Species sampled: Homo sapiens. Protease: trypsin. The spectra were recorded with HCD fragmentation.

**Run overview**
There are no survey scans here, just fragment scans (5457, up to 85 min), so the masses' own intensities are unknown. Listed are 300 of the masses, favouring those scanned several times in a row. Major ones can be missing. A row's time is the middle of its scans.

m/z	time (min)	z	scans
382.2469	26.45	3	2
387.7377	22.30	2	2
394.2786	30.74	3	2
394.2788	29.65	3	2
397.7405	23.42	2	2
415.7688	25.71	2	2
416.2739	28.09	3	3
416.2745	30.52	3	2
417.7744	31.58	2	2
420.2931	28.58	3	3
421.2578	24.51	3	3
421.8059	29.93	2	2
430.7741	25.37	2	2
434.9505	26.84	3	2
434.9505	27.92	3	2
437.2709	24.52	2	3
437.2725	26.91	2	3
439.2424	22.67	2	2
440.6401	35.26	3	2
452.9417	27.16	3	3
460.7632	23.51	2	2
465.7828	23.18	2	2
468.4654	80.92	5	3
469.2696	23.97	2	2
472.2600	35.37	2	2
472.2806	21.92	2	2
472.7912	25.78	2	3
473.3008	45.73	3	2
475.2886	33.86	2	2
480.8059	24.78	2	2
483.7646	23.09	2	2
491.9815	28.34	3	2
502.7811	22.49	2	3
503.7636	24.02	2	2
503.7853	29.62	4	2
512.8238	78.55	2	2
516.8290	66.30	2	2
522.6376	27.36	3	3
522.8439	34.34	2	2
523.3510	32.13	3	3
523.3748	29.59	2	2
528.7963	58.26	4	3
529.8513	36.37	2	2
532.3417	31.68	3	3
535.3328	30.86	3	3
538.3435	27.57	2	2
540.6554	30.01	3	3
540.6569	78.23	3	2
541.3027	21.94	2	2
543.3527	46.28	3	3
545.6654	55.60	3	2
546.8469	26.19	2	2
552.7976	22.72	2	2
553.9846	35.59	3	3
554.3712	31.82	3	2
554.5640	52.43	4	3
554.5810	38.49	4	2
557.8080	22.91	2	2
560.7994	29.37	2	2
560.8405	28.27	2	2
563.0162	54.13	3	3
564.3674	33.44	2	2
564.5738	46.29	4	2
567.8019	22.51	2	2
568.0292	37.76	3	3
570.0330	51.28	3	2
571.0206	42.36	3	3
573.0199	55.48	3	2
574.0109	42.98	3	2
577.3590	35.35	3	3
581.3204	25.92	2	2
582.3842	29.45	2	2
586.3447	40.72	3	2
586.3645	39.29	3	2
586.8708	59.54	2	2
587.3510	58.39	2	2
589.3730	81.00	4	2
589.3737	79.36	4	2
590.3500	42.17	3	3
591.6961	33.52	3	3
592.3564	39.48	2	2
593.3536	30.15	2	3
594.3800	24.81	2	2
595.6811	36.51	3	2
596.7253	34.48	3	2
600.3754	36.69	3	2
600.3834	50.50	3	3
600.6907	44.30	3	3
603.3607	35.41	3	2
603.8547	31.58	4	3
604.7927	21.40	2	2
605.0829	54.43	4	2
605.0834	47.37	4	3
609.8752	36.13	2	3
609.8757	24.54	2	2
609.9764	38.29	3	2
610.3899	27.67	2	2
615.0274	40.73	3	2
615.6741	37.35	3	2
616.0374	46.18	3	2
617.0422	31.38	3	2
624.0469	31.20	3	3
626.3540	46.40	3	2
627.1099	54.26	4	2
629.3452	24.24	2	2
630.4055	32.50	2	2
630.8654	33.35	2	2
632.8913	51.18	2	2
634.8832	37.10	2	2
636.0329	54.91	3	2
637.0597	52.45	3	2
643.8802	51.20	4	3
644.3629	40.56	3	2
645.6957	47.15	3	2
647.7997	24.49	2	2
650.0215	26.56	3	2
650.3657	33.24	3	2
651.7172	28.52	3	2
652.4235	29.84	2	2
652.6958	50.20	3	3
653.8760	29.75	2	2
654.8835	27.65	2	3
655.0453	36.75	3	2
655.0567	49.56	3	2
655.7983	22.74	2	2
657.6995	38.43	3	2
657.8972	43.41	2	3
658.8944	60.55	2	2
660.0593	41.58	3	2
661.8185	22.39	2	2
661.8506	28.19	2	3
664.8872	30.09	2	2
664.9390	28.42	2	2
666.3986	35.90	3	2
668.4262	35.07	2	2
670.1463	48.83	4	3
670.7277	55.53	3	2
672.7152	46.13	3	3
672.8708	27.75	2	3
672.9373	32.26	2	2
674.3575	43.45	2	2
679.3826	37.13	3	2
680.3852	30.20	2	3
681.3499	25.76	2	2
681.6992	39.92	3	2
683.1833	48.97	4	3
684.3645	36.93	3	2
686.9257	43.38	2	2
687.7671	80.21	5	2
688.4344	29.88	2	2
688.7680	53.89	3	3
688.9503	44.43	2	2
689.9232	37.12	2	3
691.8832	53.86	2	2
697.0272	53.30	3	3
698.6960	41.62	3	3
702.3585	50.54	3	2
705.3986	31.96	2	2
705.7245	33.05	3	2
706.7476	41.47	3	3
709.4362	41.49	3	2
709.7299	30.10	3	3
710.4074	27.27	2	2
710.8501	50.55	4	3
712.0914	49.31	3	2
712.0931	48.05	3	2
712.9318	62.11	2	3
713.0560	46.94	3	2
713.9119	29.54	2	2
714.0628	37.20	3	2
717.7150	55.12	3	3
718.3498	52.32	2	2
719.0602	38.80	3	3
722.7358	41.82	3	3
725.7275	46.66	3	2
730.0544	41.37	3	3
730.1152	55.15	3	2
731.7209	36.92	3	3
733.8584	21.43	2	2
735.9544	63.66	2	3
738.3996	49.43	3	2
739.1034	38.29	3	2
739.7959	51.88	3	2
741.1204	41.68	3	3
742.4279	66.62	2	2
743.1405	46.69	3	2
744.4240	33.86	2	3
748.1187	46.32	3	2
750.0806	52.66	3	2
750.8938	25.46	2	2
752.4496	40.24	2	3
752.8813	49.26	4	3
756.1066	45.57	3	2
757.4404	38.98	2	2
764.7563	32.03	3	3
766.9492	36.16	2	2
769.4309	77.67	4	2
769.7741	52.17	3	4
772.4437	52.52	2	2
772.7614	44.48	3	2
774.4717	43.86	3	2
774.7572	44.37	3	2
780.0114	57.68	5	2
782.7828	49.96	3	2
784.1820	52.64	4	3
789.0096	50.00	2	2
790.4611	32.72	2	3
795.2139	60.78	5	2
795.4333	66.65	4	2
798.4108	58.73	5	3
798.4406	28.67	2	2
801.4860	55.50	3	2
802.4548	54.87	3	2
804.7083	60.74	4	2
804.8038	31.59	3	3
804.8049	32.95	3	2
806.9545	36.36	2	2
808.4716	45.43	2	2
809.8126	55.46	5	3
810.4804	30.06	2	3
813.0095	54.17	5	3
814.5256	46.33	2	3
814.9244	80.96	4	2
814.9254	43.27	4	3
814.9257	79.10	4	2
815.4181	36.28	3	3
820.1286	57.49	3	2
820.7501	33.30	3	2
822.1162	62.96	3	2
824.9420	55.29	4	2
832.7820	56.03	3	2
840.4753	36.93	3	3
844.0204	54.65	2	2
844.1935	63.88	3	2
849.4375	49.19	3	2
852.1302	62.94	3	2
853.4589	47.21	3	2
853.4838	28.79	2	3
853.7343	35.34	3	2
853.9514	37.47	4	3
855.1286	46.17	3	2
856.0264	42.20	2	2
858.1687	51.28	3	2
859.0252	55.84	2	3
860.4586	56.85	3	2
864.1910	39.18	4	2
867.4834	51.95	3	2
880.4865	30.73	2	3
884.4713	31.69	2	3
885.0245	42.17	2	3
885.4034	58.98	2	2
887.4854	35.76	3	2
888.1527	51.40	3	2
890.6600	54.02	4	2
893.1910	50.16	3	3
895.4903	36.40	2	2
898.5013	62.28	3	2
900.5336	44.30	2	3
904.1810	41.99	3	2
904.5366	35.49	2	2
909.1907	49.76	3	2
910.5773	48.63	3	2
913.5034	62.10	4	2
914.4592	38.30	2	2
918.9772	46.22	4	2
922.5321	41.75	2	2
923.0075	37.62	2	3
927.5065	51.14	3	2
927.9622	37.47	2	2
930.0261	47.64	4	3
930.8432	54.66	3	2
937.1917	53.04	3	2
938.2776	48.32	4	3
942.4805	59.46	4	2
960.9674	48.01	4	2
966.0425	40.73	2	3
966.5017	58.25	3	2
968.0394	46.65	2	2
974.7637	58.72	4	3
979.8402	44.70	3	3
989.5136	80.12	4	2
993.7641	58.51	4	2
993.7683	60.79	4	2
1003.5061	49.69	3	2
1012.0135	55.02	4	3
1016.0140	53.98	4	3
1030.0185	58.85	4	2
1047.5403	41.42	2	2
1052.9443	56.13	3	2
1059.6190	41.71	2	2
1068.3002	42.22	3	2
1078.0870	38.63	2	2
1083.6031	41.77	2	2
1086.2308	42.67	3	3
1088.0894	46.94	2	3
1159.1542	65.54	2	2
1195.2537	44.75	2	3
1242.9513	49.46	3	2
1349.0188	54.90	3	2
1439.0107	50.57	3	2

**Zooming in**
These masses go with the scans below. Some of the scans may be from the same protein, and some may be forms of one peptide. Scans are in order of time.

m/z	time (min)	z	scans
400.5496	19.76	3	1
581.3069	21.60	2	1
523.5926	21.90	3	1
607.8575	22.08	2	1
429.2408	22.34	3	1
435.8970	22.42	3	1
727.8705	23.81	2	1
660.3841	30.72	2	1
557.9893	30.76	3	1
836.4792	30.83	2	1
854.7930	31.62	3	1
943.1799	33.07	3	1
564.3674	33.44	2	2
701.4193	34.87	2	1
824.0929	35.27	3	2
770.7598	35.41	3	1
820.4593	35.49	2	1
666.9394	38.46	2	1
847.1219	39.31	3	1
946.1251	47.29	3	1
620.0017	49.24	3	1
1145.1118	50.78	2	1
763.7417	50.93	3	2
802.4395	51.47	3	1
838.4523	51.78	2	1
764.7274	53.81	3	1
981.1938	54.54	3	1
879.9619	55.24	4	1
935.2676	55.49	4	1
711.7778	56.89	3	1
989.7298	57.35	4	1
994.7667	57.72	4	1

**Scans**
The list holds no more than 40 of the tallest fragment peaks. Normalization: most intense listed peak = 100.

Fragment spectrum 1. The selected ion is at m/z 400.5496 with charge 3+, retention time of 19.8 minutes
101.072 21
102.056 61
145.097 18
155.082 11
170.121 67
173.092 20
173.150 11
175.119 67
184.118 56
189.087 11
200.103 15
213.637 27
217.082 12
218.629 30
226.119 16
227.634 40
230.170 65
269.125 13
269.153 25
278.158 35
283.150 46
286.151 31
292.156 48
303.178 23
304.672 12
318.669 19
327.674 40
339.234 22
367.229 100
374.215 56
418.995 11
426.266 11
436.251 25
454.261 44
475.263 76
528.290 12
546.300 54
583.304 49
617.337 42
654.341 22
Best candidate: (tmt)-HSEAATAQR
Confidence: 99%
Runners-up: none in contention
Assignments:
175.119  y1
303.178  y2
374.215  y3
475.263  y4
546.300  y5
617.337  y6
367.229  b1
184.118  b1^2
454.261  b2
227.634  b2^2
583.304  b3
292.156  b3^2
654.341  b4
327.674  b4^2
286.151  y2-NH3
528.290  y5-H2O
436.251  b2-H2O
218.629  b2-H2O^2
283.150  b3-H2O^2
318.669  b4-H2O^2
339.234  a1
426.266  a2
145.097  int. AT-CO
155.082  int. AT-H2O
173.092  int. AT
189.087  int. SE-CO
200.103  int. AQ
217.082  int. SE
101.072  Q immonium
102.056  E immonium
230.170  intact tag

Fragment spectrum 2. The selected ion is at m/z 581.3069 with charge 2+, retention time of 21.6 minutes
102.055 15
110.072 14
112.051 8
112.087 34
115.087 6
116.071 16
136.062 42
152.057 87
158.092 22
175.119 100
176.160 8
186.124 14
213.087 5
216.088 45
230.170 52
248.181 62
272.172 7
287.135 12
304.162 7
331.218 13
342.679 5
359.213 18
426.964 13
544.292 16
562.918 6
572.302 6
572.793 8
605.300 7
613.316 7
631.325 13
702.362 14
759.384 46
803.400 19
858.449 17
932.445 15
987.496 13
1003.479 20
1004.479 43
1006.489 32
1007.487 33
Best candidate: (tmt)-ENASAGVER
Confidence: 99%
Runners-up: none in contention
Assignments:
175.119  y1
304.162  y2
803.400  y8
359.213  b1
544.292  b3
631.325  b4
702.362  b5
759.384  b6
858.449  b7
987.496  b8
158.092  y1-NH3
287.135  y2-NH3
613.316  b4-H2O
331.218  a1
572.302  precursor-H2O^2
572.793  precursor-NH3^2
102.055  E immonium
112.087  R-NH3 immonium
230.170  intact tag

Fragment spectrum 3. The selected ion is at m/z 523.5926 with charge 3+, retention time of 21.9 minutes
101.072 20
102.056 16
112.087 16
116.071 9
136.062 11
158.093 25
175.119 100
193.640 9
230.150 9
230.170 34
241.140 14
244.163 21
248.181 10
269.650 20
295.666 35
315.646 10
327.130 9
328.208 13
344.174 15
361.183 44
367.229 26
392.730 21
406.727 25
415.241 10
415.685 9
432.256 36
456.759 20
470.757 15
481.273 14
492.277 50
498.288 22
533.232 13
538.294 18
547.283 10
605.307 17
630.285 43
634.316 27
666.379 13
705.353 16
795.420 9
Best candidate: (tmt)-HNGPNDASDGTVR
Confidence: 99%
Runners-up: none in contention
Assignments:
175.119  y1
432.256  y4
547.283  y5
634.316  y6
705.353  y7
367.229  b1
481.273  b2
241.140  b2^2
538.294  b3
269.650  b3^2
158.093  y1-NH3
344.174  y7-H2O^2
327.130  int. PND
112.087  R-NH3 immonium
230.170  intact tag

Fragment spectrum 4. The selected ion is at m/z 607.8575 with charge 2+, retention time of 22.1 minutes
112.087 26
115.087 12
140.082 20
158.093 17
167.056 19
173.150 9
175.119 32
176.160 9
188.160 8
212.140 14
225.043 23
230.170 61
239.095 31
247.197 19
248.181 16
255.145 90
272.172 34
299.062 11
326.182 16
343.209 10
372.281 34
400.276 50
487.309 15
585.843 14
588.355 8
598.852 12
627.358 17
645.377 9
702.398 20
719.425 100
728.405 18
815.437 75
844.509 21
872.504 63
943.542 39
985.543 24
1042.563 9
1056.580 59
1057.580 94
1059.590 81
Best candidate: (tmt)-AVC(cam)VGRAPR
Confidence: 35%
Runners-up: none in contention
Assignments:
175.119  y1
272.172  y2
343.209  y3
815.437  y7
400.276  b2
872.504  b6
943.542  b7
158.093  y1-NH3
255.145  y2-NH3
326.182  y3-NH3
372.281  a2
844.509  a6
598.852  precursor-H2O^2
112.087  R-NH3 immonium
230.170  intact tag

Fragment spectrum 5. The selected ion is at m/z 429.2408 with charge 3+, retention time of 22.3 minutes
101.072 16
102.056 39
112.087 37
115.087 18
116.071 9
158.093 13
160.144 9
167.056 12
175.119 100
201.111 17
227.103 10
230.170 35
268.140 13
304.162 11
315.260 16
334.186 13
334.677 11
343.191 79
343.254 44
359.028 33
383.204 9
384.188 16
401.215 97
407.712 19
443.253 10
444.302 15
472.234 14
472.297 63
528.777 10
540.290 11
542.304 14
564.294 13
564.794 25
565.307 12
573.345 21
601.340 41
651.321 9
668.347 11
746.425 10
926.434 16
Best candidate: (tmt)-LEEQRPER
Confidence: 99%
Runners-up: none in contention
Assignments:
175.119  y1
304.162  y2
401.215  y3
201.111  y3^2
343.191  y5^2
407.712  y6^2
472.234  y7^2
343.254  b1
472.297  b2
601.340  b3
443.253  b5^2
158.093  y1-NH3
383.204  y3-H2O
384.188  y3-NH3
540.290  y4-NH3
668.347  y5-NH3
334.186  y5-H2O^2
334.677  y5-NH3^2
926.434  y7-NH3
315.260  a1
444.302  a2
573.345  a3
227.103  int. PE
101.072  Q immonium
102.056  E immonium
112.087  R-NH3 immonium
230.170  intact tag

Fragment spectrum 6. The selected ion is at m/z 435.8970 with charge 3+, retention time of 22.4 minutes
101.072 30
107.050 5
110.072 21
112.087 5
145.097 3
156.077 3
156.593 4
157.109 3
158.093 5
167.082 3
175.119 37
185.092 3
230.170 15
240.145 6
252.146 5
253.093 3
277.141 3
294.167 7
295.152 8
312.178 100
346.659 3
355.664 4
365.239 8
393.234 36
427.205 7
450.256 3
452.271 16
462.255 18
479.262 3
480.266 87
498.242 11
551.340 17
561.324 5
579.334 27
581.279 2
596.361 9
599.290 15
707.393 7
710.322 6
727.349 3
Best candidate: (tmt)-YSVQTADHR
Confidence: 99%
Runners-up: none in contention
Assignments:
175.119  y1
312.178  y2
156.593  y2^2
427.205  y3
498.242  y4
599.290  y5
727.349  y6
393.234  b1
480.266  b2
579.334  b3
707.393  b4
157.109  y1-H2O
158.093  y1-NH3
294.167  y2-H2O
295.152  y2-NH3
581.279  y5-H2O
710.322  y6-NH3
355.664  y6-NH3^2
462.255  b2-H2O
561.324  b3-H2O
365.239  a1
452.271  a2
551.340  a3
253.093  int. DH
101.072  Q immonium
110.072  H immonium
112.087  R-NH3 immonium
230.170  intact tag

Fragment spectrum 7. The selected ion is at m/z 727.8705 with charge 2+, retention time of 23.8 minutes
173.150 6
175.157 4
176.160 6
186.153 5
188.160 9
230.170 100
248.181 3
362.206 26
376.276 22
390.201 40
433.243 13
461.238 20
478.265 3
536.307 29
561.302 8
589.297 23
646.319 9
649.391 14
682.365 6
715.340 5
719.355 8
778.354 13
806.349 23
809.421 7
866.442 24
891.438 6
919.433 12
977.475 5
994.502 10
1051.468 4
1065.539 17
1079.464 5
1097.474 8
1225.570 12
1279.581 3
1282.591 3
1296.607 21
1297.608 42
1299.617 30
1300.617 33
Best candidate: (tmt)-C(cam)AQGC(cam)IC(cam)K(tmt)
Confidence: 99%
Runners-up: none in contention
Assignments:
376.276  y1
536.307  y2
649.391  y3
809.421  y4
866.442  y5
994.502  y6
1065.539  y7
390.201  b1
461.238  b2
589.297  b3
646.319  b4
806.349  b5
919.433  b6
1079.464  b7
977.475  y6-NH3
362.206  a1
433.243  a2
561.302  a3
778.354  a5
891.438  a6
1051.468  a7
719.355  precursor-NH3^2
230.170  intact tag

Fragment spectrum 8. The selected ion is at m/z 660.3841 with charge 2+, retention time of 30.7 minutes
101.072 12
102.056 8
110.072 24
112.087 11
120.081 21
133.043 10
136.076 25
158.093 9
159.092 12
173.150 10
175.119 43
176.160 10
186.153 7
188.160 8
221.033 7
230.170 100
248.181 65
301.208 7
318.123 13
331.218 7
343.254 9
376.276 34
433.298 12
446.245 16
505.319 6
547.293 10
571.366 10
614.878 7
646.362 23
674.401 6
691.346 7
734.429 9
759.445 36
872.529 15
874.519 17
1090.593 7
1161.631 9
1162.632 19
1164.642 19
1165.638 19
Best candidate: (tmt)-TDTVLILC(cam)R
Confidence: 99%
Runners-up: none in contention
Assignments:
175.119  y1
674.401  y5
874.519  y7
331.218  b1
446.245  b2
547.293  b3
646.362  b4
759.445  b5
872.529  b6
158.093  y1-NH3
318.123  y2-NH3
112.087  R-NH3 immonium
133.043  C(cam) immonium
230.170  intact tag

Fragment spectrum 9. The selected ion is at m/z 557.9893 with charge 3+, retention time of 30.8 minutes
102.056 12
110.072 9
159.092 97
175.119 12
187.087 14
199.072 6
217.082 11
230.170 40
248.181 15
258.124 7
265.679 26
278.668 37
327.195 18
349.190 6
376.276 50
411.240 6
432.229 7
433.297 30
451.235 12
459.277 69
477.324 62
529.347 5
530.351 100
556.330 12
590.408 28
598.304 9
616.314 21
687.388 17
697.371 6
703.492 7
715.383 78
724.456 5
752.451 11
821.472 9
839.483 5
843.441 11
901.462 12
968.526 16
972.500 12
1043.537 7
Best candidate: (tmt)-DSPSVWAAVPGK(tmt)
Confidence: 99%
Runners-up: none in contention
Assignments:
376.276  y1
433.297  y2
530.351  y3
265.679  y3^2
432.229  b2
616.314  b4
715.383  b5
901.462  b6
972.500  b7
1043.537  b8
598.304  b4-H2O
697.371  b5-H2O
687.388  a5
258.124  int. WA
159.092  W immonium
230.170  intact tag

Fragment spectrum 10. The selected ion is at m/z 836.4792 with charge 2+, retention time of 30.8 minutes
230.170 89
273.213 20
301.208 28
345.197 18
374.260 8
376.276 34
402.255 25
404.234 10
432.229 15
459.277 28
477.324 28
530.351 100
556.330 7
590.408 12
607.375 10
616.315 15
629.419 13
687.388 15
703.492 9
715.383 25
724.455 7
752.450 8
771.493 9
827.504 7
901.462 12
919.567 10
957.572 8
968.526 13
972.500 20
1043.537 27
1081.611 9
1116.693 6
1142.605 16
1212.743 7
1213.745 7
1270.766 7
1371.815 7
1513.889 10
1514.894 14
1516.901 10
Same neutral mass as scan 9, at another charge and at about the same time. Shared peaks include scan 9's b2, b4, b5, b6, b7, b8, y1 and y3.
Best candidate: (tmt)-DSPSVWAAVPGK(tmt)
Confidence: 99%
Runners-up: none in contention
Assignments:
376.276  y1
530.351  y3
629.419  y4
771.493  y6
957.572  y7
345.197  b1
432.229  b2
616.315  b4
715.383  b5
901.462  b6
972.500  b7
1043.537  b8
1142.605  b9
404.234  a2
687.388  a5
230.170  intact tag

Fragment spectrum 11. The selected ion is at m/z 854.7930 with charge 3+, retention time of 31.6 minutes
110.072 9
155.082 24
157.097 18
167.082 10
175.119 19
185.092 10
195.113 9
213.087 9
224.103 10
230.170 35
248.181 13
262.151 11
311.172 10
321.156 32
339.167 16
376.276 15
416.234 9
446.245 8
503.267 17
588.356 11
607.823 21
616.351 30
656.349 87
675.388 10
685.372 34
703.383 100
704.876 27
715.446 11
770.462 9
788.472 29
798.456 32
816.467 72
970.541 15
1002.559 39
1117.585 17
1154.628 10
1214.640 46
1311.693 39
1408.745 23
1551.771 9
Best candidate: (tmt)-GESLSLPGPSPPPDGTEQVIISR
Confidence: 99%
Runners-up: none in contention
Assignments:
175.119  y1
262.151  y2
715.446  y6
1002.559  y9
1117.585  y10
1214.640  y11
607.823  y11^2
1311.693  y12
656.349  y12^2
1408.745  y13
704.876  y13^2
416.234  b2
503.267  b3
616.351  b4
703.383  b5
816.467  b6
970.541  b8
1154.628  b10
685.372  b5-H2O
798.456  b6-H2O
588.356  a4
675.388  a5
788.472  a6
155.082  int. PG
157.097  int. PS-CO
167.082  int. PS-H2O
185.092  int. PS
195.113  int. PP
213.087  int. PD
339.167  int. PGPS
230.170  intact tag

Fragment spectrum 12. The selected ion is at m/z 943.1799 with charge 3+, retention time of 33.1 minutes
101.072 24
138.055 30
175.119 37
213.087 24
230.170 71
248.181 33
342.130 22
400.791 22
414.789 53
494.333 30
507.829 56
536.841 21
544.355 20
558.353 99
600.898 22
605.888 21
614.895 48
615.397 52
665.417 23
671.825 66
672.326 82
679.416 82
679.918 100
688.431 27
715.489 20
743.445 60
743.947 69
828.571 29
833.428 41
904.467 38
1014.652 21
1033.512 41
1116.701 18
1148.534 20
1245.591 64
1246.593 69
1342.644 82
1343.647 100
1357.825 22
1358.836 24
Best candidate: (tmt)-K(tmt)QIWTLEQPPDEAGSAAVC(cam)LR
Confidence: 99%
Runners-up: none in contention
Assignments:
175.119  y1
833.428  y8
904.467  y9
1033.512  y10
1148.534  y11
1245.591  y12
1342.644  y13
671.825  y13^2
715.489  b2
828.571  b3
414.789  b3^2
1014.652  b4
507.829  b4^2
558.353  b5^2
614.895  b6^2
1357.825  b7
679.416  b7^2
743.445  b8^2
605.888  b6-H2O^2
213.087  int. PD
342.130  int. PDE
101.072  Q immonium
230.170  intact tag
615.397  b6^2 iso1
672.326  y13^2 iso1
679.918  b7^2 iso1
743.947  b8^2 iso1
1246.593  y12 iso1
1343.647  y13 iso1
1358.836  b7 iso1

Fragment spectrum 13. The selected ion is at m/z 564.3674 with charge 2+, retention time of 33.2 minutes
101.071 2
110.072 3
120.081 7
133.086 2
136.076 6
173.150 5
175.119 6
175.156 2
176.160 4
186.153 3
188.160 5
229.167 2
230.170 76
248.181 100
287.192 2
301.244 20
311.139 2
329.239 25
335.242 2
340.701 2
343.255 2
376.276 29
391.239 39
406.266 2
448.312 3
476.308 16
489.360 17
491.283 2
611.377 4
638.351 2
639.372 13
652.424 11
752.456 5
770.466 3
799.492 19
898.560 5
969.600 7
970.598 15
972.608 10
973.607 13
Best candidate: not identified

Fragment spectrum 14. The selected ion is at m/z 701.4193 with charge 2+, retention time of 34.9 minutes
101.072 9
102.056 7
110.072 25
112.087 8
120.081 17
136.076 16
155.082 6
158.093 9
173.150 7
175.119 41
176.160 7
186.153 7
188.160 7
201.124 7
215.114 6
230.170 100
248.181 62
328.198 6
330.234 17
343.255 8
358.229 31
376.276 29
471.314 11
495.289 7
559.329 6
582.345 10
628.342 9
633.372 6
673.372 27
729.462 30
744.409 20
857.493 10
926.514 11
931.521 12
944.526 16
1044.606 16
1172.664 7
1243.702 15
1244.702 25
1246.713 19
Best candidate: (tmt)-QLSDAISIIGR
Confidence: 99%
Runners-up: none in contention
Assignments:
175.119  y1
729.462  y7
931.521  y9
1044.606  y10
358.229  b1
471.314  b2
673.372  b4
744.409  b5
857.493  b6
944.526  b7
158.093  y1-NH3
215.114  y2-NH3
328.198  y3-NH3
926.514  b7-H2O
330.234  a1
101.072  Q immonium
112.087  R-NH3 immonium
230.170  intact tag

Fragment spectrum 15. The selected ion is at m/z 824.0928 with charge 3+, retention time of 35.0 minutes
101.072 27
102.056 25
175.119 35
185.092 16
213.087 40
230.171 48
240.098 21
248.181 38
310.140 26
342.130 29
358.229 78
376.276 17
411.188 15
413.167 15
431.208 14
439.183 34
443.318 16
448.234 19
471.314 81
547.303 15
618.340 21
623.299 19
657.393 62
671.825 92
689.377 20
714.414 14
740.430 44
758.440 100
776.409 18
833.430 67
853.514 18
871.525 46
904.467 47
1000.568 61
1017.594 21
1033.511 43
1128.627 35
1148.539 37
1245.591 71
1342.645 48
Relative to scan 12, this peptide measures about 357.26 Da lighter. Recurring here: scan 12's y1, y8, y9, y10, y11, y12, y13 and y13^2. Moved by the same mass: that scan's b2 to 358.229 (b1 here), b3 to 471.314 (b2 here), b4 to 657.393 (b3 here), b7 to 1000.568 (b6 here).
Best candidate: (tmt)-QIWTLEQPPDEAGSAAVC(cam)LR
Confidence: 99%
Runners-up: none in contention
Assignments:
175.119  y1
448.234  y3
547.303  y4
618.340  y5
689.377  y6
776.409  y7
833.430  y8
904.467  y9
1033.511  y10
1148.539  y11
1245.591  y12
623.299  y12^2
1342.645  y13
671.825  y13^2
358.229  b1
471.314  b2
657.393  b3
758.440  b4
871.525  b5
1000.568  b6
1128.627  b7
431.208  y3-NH3
740.430  b4-H2O
853.514  b5-H2O
443.318  a2
185.092  int. PD-CO
213.087  int. PD
310.140  int. PPD
342.130  int. PDE
413.167  int. PDEA
439.183  int. PPDE
101.072  Q immonium
102.056  E immonium
230.171  intact tag

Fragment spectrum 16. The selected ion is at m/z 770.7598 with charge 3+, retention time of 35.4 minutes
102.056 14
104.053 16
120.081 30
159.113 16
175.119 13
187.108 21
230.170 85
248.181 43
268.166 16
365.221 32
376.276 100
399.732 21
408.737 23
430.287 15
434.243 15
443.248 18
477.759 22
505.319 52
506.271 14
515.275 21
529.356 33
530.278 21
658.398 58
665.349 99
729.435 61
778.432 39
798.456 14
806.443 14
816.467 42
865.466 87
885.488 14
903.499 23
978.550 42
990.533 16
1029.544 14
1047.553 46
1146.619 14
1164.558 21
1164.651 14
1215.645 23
Best candidate: (tmt)-SLVEASSSGVSVLSLC(cam)EK(tmt)
Confidence: 99%
Runners-up: none in contention
Assignments:
376.276  y1
505.319  y2
665.349  y3
778.432  y4
865.466  y5
978.550  y6
1164.651  y8
430.287  b2
529.356  b3
658.398  b4
729.435  b5
816.467  b6
903.499  b7
990.533  b8
1047.553  b9
1146.619  b10
798.456  b6-H2O
885.488  b7-H2O
1029.544  b9-H2O
1215.645  b11-H2O
159.113  int. VS-CO
187.108  int. VS
102.056  E immonium
230.170  intact tag

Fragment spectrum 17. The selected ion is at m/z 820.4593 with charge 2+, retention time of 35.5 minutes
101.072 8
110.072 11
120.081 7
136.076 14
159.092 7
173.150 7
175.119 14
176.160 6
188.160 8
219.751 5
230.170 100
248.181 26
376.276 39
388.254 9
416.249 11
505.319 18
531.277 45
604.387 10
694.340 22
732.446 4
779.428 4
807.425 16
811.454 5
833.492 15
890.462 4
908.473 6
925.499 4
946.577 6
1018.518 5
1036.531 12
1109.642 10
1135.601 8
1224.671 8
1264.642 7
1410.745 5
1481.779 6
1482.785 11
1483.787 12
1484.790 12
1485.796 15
Best candidate: (tmt)-WDYLTQVEK(tmt)
Confidence: 99%
Runners-up: none in contention
Assignments:
376.276  y1
505.319  y2
604.387  y3
732.446  y4
833.492  y5
946.577  y6
1109.642  y7
1224.671  y8
416.249  b1
531.277  b2
694.340  b3
807.425  b4
908.473  b5
1036.531  b6
1135.601  b7
1264.642  b8
890.462  b5-H2O
1018.518  b6-H2O
388.254  a1
779.428  a4
811.454  precursor-H2O^2
101.072  Q immonium
136.076  Y immonium
159.092  W immonium
230.170  intact tag

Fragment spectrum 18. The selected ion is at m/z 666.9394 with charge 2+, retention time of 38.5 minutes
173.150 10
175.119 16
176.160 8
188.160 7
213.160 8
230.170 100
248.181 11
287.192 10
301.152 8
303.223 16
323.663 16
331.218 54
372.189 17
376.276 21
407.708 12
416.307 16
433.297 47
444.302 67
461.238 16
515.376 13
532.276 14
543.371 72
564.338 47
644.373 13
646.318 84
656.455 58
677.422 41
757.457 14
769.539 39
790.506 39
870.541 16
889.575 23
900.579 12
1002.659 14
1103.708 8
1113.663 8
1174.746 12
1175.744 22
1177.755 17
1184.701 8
Best candidate: (tmt)-TLVLLMGK(tmt)
Confidence: 99%
Runners-up: none in contention
Assignments:
376.276  y1
433.297  y2
564.338  y3
677.422  y4
790.506  y5
889.575  y6
1002.659  y7
331.218  b1
444.302  b2
543.371  b3
656.455  b4
769.539  b5
900.579  b6
303.223  a1
416.307  a2
515.376  a3
213.160  int. LV
230.170  intact tag
Likely also present: (tmt)-AC(cam)ANPAAGSVILLENLR, charge 3, m/z 666.71; its peaks: y1 175.119, b2 461.238, b3 532.276, y5 644.373, b4 646.318, y6 757.457, y7 870.541, y10 1113.663, y11 1184.701

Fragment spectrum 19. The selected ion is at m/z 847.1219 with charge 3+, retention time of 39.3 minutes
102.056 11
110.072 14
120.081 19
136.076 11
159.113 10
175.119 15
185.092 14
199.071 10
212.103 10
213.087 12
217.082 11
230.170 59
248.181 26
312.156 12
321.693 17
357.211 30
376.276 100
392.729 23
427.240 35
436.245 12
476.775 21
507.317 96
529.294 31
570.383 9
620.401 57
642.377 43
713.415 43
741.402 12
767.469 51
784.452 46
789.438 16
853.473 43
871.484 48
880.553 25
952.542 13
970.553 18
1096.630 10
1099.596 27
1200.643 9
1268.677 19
Best candidate: (tmt)-NGQLAASVETAGDSELFLMK(tmt)
Confidence: 99%
Runners-up: none in contention
Assignments:
376.276  y1
507.317  y2
620.401  y3
767.469  y4
880.553  y5
1096.630  y7
1268.677  y9
529.294  b3
642.377  b4
713.415  b5
784.452  b6
871.484  b7
970.553  b8
1099.596  b9
1200.643  b10
853.473  b7-H2O
952.542  b8-H2O
199.071  int. SE-H2O
217.082  int. SE
102.056  E immonium
120.081  F immonium
230.170  intact tag

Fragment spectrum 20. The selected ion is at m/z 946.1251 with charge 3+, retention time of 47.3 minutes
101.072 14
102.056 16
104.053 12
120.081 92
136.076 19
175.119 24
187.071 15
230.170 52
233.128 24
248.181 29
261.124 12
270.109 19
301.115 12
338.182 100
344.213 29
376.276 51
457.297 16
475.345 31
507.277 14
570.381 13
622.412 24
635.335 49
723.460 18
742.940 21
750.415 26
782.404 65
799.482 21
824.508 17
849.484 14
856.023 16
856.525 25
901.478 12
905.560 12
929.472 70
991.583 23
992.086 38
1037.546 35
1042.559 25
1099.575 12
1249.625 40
Best candidate: (tmt)-NYQFFIGENMNPDGMVALLDYR
Confidence: 99%
Runners-up: none in contention
Assignments:
175.119  y1
338.182  y2
750.415  y6
849.484  y7
1037.546  y9
1249.625  y11
344.213  b1
507.277  b2
635.335  b3
782.404  b4
929.472  b5
1042.559  b6
1099.575  b7
901.478  a5
187.071  int. GE
270.109  int. PDG
301.115  int. GEN
101.072  Q immonium
102.056  E immonium
104.053  M immonium
120.081  F immonium
136.076  Y immonium
230.170  intact tag

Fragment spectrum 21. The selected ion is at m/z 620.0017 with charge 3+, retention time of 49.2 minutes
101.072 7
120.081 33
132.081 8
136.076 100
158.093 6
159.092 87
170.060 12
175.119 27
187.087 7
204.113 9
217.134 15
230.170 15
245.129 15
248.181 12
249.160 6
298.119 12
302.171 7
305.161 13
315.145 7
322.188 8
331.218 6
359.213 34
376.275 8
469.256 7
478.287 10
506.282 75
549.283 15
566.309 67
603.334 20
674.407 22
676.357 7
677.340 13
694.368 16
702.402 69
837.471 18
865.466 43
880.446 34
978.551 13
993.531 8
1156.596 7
Best candidate: (tmt)-EFPVYLWQPFFR
Confidence: 99%
Runners-up: none in contention
Assignments:
175.119  y1
322.188  y2
469.256  y3
566.309  y4
694.368  y5
880.446  y6
993.531  y7
1156.596  y8
359.213  b1
506.282  b2
603.334  b3
702.402  b4
865.466  b5
978.551  b6
158.093  y1-NH3
305.161  y2-NH3
549.283  y4-NH3
677.340  y5-NH3
331.218  a1
478.287  a2
674.407  a4
837.471  a5
217.134  int. FP-CO
245.129  int. FP
315.145  int. WQ
101.072  Q immonium
120.081  F immonium
136.076  Y immonium
159.092  W immonium
230.170  intact tag

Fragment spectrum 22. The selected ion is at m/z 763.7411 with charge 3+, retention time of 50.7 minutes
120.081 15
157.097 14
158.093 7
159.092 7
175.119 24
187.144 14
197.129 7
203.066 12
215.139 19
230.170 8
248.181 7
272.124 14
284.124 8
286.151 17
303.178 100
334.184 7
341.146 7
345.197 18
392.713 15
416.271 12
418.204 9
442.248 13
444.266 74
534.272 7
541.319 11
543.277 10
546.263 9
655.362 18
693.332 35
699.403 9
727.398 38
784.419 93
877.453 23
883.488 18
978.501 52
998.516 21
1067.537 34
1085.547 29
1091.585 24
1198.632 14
Best candidate: (tmt)-DVPWGVDSLITLAFQDQR
Confidence: 99%
Runners-up: none in contention
Assignments:
175.119  y1
303.178  y2
418.204  y3
546.263  y4
693.332  y5
877.453  y7
978.501  y8
1091.585  y9
345.197  b1
444.266  b2
541.319  b3
727.398  b4
784.419  b5
883.488  b6
998.516  b7
1085.547  b8
1198.632  b9
158.093  y1-NH3
286.151  y2-NH3
1067.537  b8-H2O
416.271  a2
699.403  a4
157.097  int. GV
187.144  int. IT-CO
197.129  int. VP
203.066  int. DS
215.139  int. IT
272.124  int. GVD
120.081  F immonium
159.092  W immonium
230.170  intact tag

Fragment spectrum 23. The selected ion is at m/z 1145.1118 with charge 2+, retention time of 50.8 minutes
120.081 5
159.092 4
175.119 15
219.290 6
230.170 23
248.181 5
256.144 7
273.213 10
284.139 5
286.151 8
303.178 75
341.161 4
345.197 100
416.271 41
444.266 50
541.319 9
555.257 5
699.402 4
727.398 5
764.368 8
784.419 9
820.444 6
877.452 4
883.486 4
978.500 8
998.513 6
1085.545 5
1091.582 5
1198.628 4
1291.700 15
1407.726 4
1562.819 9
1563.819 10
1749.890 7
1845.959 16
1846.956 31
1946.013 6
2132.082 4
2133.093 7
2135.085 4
The same neutral mass as scan 22, at another charge and at about the same time. The peaks in common include scan 22's b7, b8, b9, y1, y2, y7, y8 and y9.
Best candidate: (tmt)-DVPWGVDSLITLAFQDQR
Confidence: 99%
Runners-up: none in contention
Assignments:
175.119  y1
303.178  y2
764.368  y6
877.452  y7
978.500  y8
1091.582  y9
1291.700  y11
1562.819  y14
1845.959  y16
345.197  b1
444.266  b2
541.319  b3
727.398  b4
784.419  b5
883.486  b6
998.513  b7
1085.545  b8
1198.628  b9
286.151  y2-NH3
416.271  a2
699.402  a4
256.144  int. PW-CO
284.139  int. PW
341.161  int. PWG
555.257  int. PWGVD
120.081  F immonium
159.092  W immonium
230.170  intact tag
1563.819  y14 iso1
1846.956  y16 iso1

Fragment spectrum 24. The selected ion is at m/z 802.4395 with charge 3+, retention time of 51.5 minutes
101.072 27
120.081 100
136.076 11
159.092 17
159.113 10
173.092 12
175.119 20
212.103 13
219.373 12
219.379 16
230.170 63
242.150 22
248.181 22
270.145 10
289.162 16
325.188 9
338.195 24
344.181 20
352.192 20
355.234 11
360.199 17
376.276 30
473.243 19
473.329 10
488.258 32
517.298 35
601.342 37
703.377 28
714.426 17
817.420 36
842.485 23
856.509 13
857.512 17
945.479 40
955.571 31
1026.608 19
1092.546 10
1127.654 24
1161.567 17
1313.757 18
Best candidate: (tmt)-TWWNQFSVTALQLLQANR
Confidence: 99%
Runners-up: none in contention
Assignments:
175.119  y1
289.162  y2
360.199  y3
488.258  y4
601.342  y5
714.426  y6
842.485  y7
955.571  y8
1026.608  y9
1127.654  y10
1313.757  y12
517.298  b2
703.377  b3
817.420  b4
945.479  b5
1092.546  b6
1161.567  b7-H2O
173.092  int. TA
242.150  int. LQ
355.234  int. LQL
101.072  Q immonium
120.081  F immonium
159.092  W immonium
230.170  intact tag

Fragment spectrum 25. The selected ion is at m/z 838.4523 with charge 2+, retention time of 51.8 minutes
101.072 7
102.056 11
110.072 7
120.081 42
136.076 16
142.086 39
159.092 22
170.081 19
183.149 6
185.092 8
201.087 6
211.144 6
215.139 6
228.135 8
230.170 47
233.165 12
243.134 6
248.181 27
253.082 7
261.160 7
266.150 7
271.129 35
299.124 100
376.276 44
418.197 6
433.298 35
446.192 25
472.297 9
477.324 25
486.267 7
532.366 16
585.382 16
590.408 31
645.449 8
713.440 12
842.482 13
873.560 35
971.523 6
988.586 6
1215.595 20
Best candidate: unidentified

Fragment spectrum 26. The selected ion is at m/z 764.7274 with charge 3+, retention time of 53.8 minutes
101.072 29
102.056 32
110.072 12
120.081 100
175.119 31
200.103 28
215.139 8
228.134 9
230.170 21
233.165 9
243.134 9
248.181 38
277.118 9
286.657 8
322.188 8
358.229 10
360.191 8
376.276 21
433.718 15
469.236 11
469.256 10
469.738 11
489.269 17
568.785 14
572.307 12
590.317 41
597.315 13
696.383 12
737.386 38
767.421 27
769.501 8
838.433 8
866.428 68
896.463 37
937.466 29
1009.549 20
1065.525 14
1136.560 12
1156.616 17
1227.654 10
Best candidate: (tmt)-QMTFEAQAFLEAVQFFR
Confidence: 99%
Runners-up: none in contention
Assignments:
175.119  y1
322.188  y2
469.256  y3
597.315  y4
696.383  y5
767.421  y6
896.463  y7
1009.549  y8
1156.616  y9
1227.654  y10
358.229  b1
489.269  b2
590.317  b3
737.386  b4
866.428  b5
937.466  b6
1065.525  b7
1136.560  b8
572.307  b3-H2O
838.433  a5
200.103  int. AQ
215.139  int. LE-CO
228.134  int. VQ
243.134  int. LE
277.118  int. FE
101.072  Q immonium
102.056  E immonium
120.081  F immonium
230.170  intact tag

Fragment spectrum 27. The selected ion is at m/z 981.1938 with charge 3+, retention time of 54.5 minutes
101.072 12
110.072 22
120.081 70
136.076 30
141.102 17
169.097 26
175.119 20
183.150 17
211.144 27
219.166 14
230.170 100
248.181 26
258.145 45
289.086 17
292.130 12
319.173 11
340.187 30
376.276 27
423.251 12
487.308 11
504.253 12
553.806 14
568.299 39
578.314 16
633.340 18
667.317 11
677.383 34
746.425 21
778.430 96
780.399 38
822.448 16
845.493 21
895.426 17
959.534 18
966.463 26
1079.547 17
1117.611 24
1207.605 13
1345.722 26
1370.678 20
Best candidate: (tmt)-YGQVTPLEIDILYQLADLYNASGR
Confidence: 99%
Runners-up: none in contention
Assignments:
175.119  y1
319.173  y3
504.253  y5
667.317  y6
780.399  y7
895.426  y8
966.463  y9
1079.547  y10
1207.605  y11
1370.678  y12
578.314  b3
677.383  b4
778.430  b5
1117.611  b8
1345.722  b10
340.187  int. PLE
568.299  int. PLEID
101.072  Q immonium
136.076  Y immonium
230.170  intact tag

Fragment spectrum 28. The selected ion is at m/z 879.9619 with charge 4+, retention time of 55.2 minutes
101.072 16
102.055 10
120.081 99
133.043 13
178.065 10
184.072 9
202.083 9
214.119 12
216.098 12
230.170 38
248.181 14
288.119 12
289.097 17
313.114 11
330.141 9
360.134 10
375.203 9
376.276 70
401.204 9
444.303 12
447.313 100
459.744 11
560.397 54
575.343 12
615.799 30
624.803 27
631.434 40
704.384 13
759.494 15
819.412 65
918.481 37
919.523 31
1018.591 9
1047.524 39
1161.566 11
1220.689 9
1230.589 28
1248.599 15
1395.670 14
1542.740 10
Best candidate: (tmt)-TLMEDVENSFFLNVNSQVTTVC(cam)QALAK(tmt)
Confidence: 99%
Runners-up: none in contention
Assignments:
376.276  y1
447.313  y2
560.397  y3
631.434  y4
759.494  y5
919.523  y6
1018.591  y7
1220.689  y9
444.303  b2
575.343  b3
704.384  b4
819.412  b5
918.481  b6
1047.524  b7
1161.566  b8
1248.599  b9
1395.670  b10
1542.740  b11
1230.589  b9-H2O
184.072  int. NS-H2O
202.083  int. NS
214.119  int. NV
216.098  int. SQ
289.097  int. C(cam)Q
330.141  int. NSQ
360.134  int. C(cam)QA
375.203  int. FLN
101.072  Q immonium
102.055  E immonium
120.081  F immonium
133.043  C(cam) immonium
230.170  intact tag

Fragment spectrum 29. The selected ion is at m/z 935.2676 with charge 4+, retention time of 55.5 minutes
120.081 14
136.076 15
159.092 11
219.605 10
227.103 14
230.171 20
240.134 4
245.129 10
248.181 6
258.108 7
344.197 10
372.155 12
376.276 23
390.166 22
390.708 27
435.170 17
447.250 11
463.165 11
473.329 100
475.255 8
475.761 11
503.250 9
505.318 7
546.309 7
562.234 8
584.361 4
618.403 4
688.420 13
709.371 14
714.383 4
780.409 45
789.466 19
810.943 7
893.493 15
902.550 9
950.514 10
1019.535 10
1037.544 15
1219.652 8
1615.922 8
Best candidate: (tmt)-SAASYALGSISVGNLPEYLPFVLQEITSQPK(tmt)
Confidence: 90%
Runners-up: none in contention
Assignments:
376.276  y1
473.329  y2
688.420  y4
789.466  y5
902.550  y6
1615.922  y12
546.309  b4
709.371  b5
780.409  b6
893.493  b7
950.514  b8
1037.544  b9
584.361  y3-NH3
1019.535  b9-H2O
1219.652  b11-H2O
227.103  int. PE
245.129  int. PF
258.108  int. QE
344.197  int. PFV
372.155  int. PEY-H2O
390.166  int. PEY
503.250  int. LPEY
714.383  int. PFVLQE
120.081  F immonium
136.076  Y immonium
230.171  intact tag

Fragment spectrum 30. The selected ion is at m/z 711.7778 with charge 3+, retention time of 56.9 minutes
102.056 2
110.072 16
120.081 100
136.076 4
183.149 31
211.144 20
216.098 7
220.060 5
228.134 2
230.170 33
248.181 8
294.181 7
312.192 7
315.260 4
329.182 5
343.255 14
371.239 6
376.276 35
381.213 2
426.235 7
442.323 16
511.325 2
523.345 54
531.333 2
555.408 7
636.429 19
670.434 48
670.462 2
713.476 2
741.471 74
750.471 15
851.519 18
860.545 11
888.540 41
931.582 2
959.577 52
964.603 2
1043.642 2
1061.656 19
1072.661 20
Best candidate: (tmt)-LVLDAFALPLTNLFK(tmt)
Confidence: 99%
Runners-up: none in contention
Assignments:
376.276  y1
523.345  y2
636.429  y3
750.471  y4
851.519  y5
964.603  y6
1061.656  y7
531.333  y7^2
343.255  b1
442.323  b2
555.408  b3
670.434  b4
741.471  b5
888.540  b6
959.577  b7
1072.661  b8
1043.642  y7-H2O
315.260  a1
713.476  a5
860.545  a6
931.582  a7
183.149  int. LP-CO
211.144  int. LP
216.098  int. TN
228.134  int. NL
294.181  int. PLT-H2O
312.192  int. PLT
329.182  int. LTN
426.235  int. PLTN
120.081  F immonium
230.170  intact tag

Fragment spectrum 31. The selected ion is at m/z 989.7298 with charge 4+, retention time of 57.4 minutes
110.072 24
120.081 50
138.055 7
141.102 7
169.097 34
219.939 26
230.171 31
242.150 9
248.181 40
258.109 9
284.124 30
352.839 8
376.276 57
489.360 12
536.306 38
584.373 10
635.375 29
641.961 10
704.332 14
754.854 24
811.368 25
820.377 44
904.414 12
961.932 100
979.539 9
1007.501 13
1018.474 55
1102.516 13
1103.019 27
Best candidate: unidentified

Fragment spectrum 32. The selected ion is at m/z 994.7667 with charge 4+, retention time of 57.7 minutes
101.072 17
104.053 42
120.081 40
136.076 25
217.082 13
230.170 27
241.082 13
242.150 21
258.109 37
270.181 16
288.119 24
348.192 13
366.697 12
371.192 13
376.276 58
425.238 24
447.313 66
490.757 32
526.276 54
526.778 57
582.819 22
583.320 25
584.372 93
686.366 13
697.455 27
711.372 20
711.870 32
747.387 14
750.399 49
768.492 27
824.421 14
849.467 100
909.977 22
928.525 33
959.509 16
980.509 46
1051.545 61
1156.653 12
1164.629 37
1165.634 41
Best candidate: (tmt)-FQSAAIGALQEASEAY(ph)LVGLFEDTNLC(cam)AIHAK(tmt)
Confidence: 55%
Runners-up: (tmt)-FQS(ph)AAIGALQEASEAYLVGLFEDTNLC(cam)AIHAK(tmt) 30%; (tmt)-FQSAAIGALQEAS(ph)EAYLVGLFEDTNLC(cam)AIHAK(tmt) 5%
Assignments for the leading candidate:
376.276  y1
447.313  y2
584.372  y3
697.455  y4
768.492  y5
928.525  y6
686.366  y10^2
824.421  y12^2
242.150  int. AIG
270.181  int. LVG
288.119  int. EAS
371.192  int. LQE
101.072  Q immonium
120.081  F immonium
136.076  Y immonium
230.170  intact tag

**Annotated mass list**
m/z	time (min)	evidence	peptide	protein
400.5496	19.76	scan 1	(tmt)-HSEAATAQR	HNRNPD
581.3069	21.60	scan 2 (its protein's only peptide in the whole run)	(tmt)-ENASAGVER	RAB13 (rests on one peptide)
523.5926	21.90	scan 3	(tmt)-HNGPNDASDGTVR	HNRNPH3
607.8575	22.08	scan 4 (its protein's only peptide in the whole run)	(tmt)-AVC(cam)VGRAPR (only a guess)	PFN3, if the peptide is right (rests on one peptide)
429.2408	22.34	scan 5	(tmt)-LEEQRPER	TPT1 (or a close relative)
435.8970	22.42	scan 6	(tmt)-YSVQTADHR	FSCN1
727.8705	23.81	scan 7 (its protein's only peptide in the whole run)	(tmt)-C(cam)AQGC(cam)IC(cam)K(tmt)	MT2A (or a close relative) (rests on one peptide)
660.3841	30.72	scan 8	(tmt)-TDTVLILC(cam)R	CACYBP
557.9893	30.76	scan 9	(tmt)-DSPSVWAAVPGK(tmt)	PFN1
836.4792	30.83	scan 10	(tmt)-DSPSVWAAVPGK(tmt)	PFN1
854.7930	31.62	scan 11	(tmt)-GESLSLPGPSPPPDGTEQVIISR	NIBAN1
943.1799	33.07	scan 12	(tmt)-K(tmt)QIWTLEQPPDEAGSAAVC(cam)LR	FSCN1
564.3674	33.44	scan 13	not assigned	-
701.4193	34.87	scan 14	(tmt)-QLSDAISIIGR	CSE1L
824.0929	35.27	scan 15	(tmt)-QIWTLEQPPDEAGSAAVC(cam)LR	FSCN1
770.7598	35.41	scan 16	(tmt)-SLVEASSSGVSVLSLC(cam)EK(tmt)	PA2G4
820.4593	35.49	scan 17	(tmt)-WDYLTQVEK(tmt)	CACYBP
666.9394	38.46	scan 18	(tmt)-TLVLLMGK(tmt)	PFN1
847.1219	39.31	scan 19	(tmt)-NGQLAASVETAGDSELFLMK(tmt)	FSCN1
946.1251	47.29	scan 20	(tmt)-NYQFFIGENMNPDGMVALLDYR	TPT1
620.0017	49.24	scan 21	(tmt)-EFPVYLWQPFFR	NIBAN1
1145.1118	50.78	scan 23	(tmt)-DVPWGVDSLITLAFQDQR	FSCN1
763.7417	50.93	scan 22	(tmt)-DVPWGVDSLITLAFQDQR	FSCN1
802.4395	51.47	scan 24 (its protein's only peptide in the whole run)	(tmt)-TWWNQFSVTALQLLQANR	VAT1 (rests on one peptide)
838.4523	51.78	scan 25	not assigned	-
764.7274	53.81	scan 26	(tmt)-QMTFEAQAFLEAVQFFR	NIBAN1
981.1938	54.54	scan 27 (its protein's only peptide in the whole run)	(tmt)-YGQVTPLEIDILYQLADLYNASGR	SLC25A12 (rests on one peptide)
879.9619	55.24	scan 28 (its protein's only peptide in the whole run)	(tmt)-TLMEDVENSFFLNVNSQVTTVC(cam)QALAK(tmt)	PPT1 (rests on one peptide)
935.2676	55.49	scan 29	(tmt)-SAASYALGSISVGNLPEYLPFVLQEITSQPK(tmt)	CAND1
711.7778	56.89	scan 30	(tmt)-LVLDAFALPLTNLFK(tmt)	CSE1L
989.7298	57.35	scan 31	not assigned	-
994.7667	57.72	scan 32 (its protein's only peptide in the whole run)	(tmt)-FQSAAIGALQEASEAY(ph)LVGLFEDTNLC(cam)AIHAK(tmt) (site uncertain)	H3-3A (rests on one peptide)

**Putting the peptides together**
- Scans 5 and 20: 2 peptides of Translationally-controlled tumor protein (TPT1, P13693). These scans cover residues 103-110 and 131-152 of its 172 residues. 1 of the peptides could also come from a close relative.
- Scans 6, 12, 15, 19, 22 and 23: 5 peptides of Fascin (FSCN1, Q16658). These scans cover residues 43-63, 168-194 and 360-379 of its 493 residues.
- Scans 8 and 17: 2 peptides of Calcyclin-binding protein (CACYBP, Q9HB71). These scans cover residues 147-155 and 163-171 of its 228 residues.
- Scans 9, 10 and 18: 2 peptides of Profilin-1 (PFN1, P07737). These scans cover residues 27-38 and 109-116 of its 140 residues.
- Scans 11, 21 and 26: 3 peptides of Protein Niban 1 (NIBAN1, Q9BZQ8). These scans cover residues 161-172, 205-221 and 637-659 of its 928 residues.
- Scans 14 and 30: 2 peptides of Exportin-2 (CSE1L, P55060). These scans cover residues 110-120 and 175-189 of its 971 residues.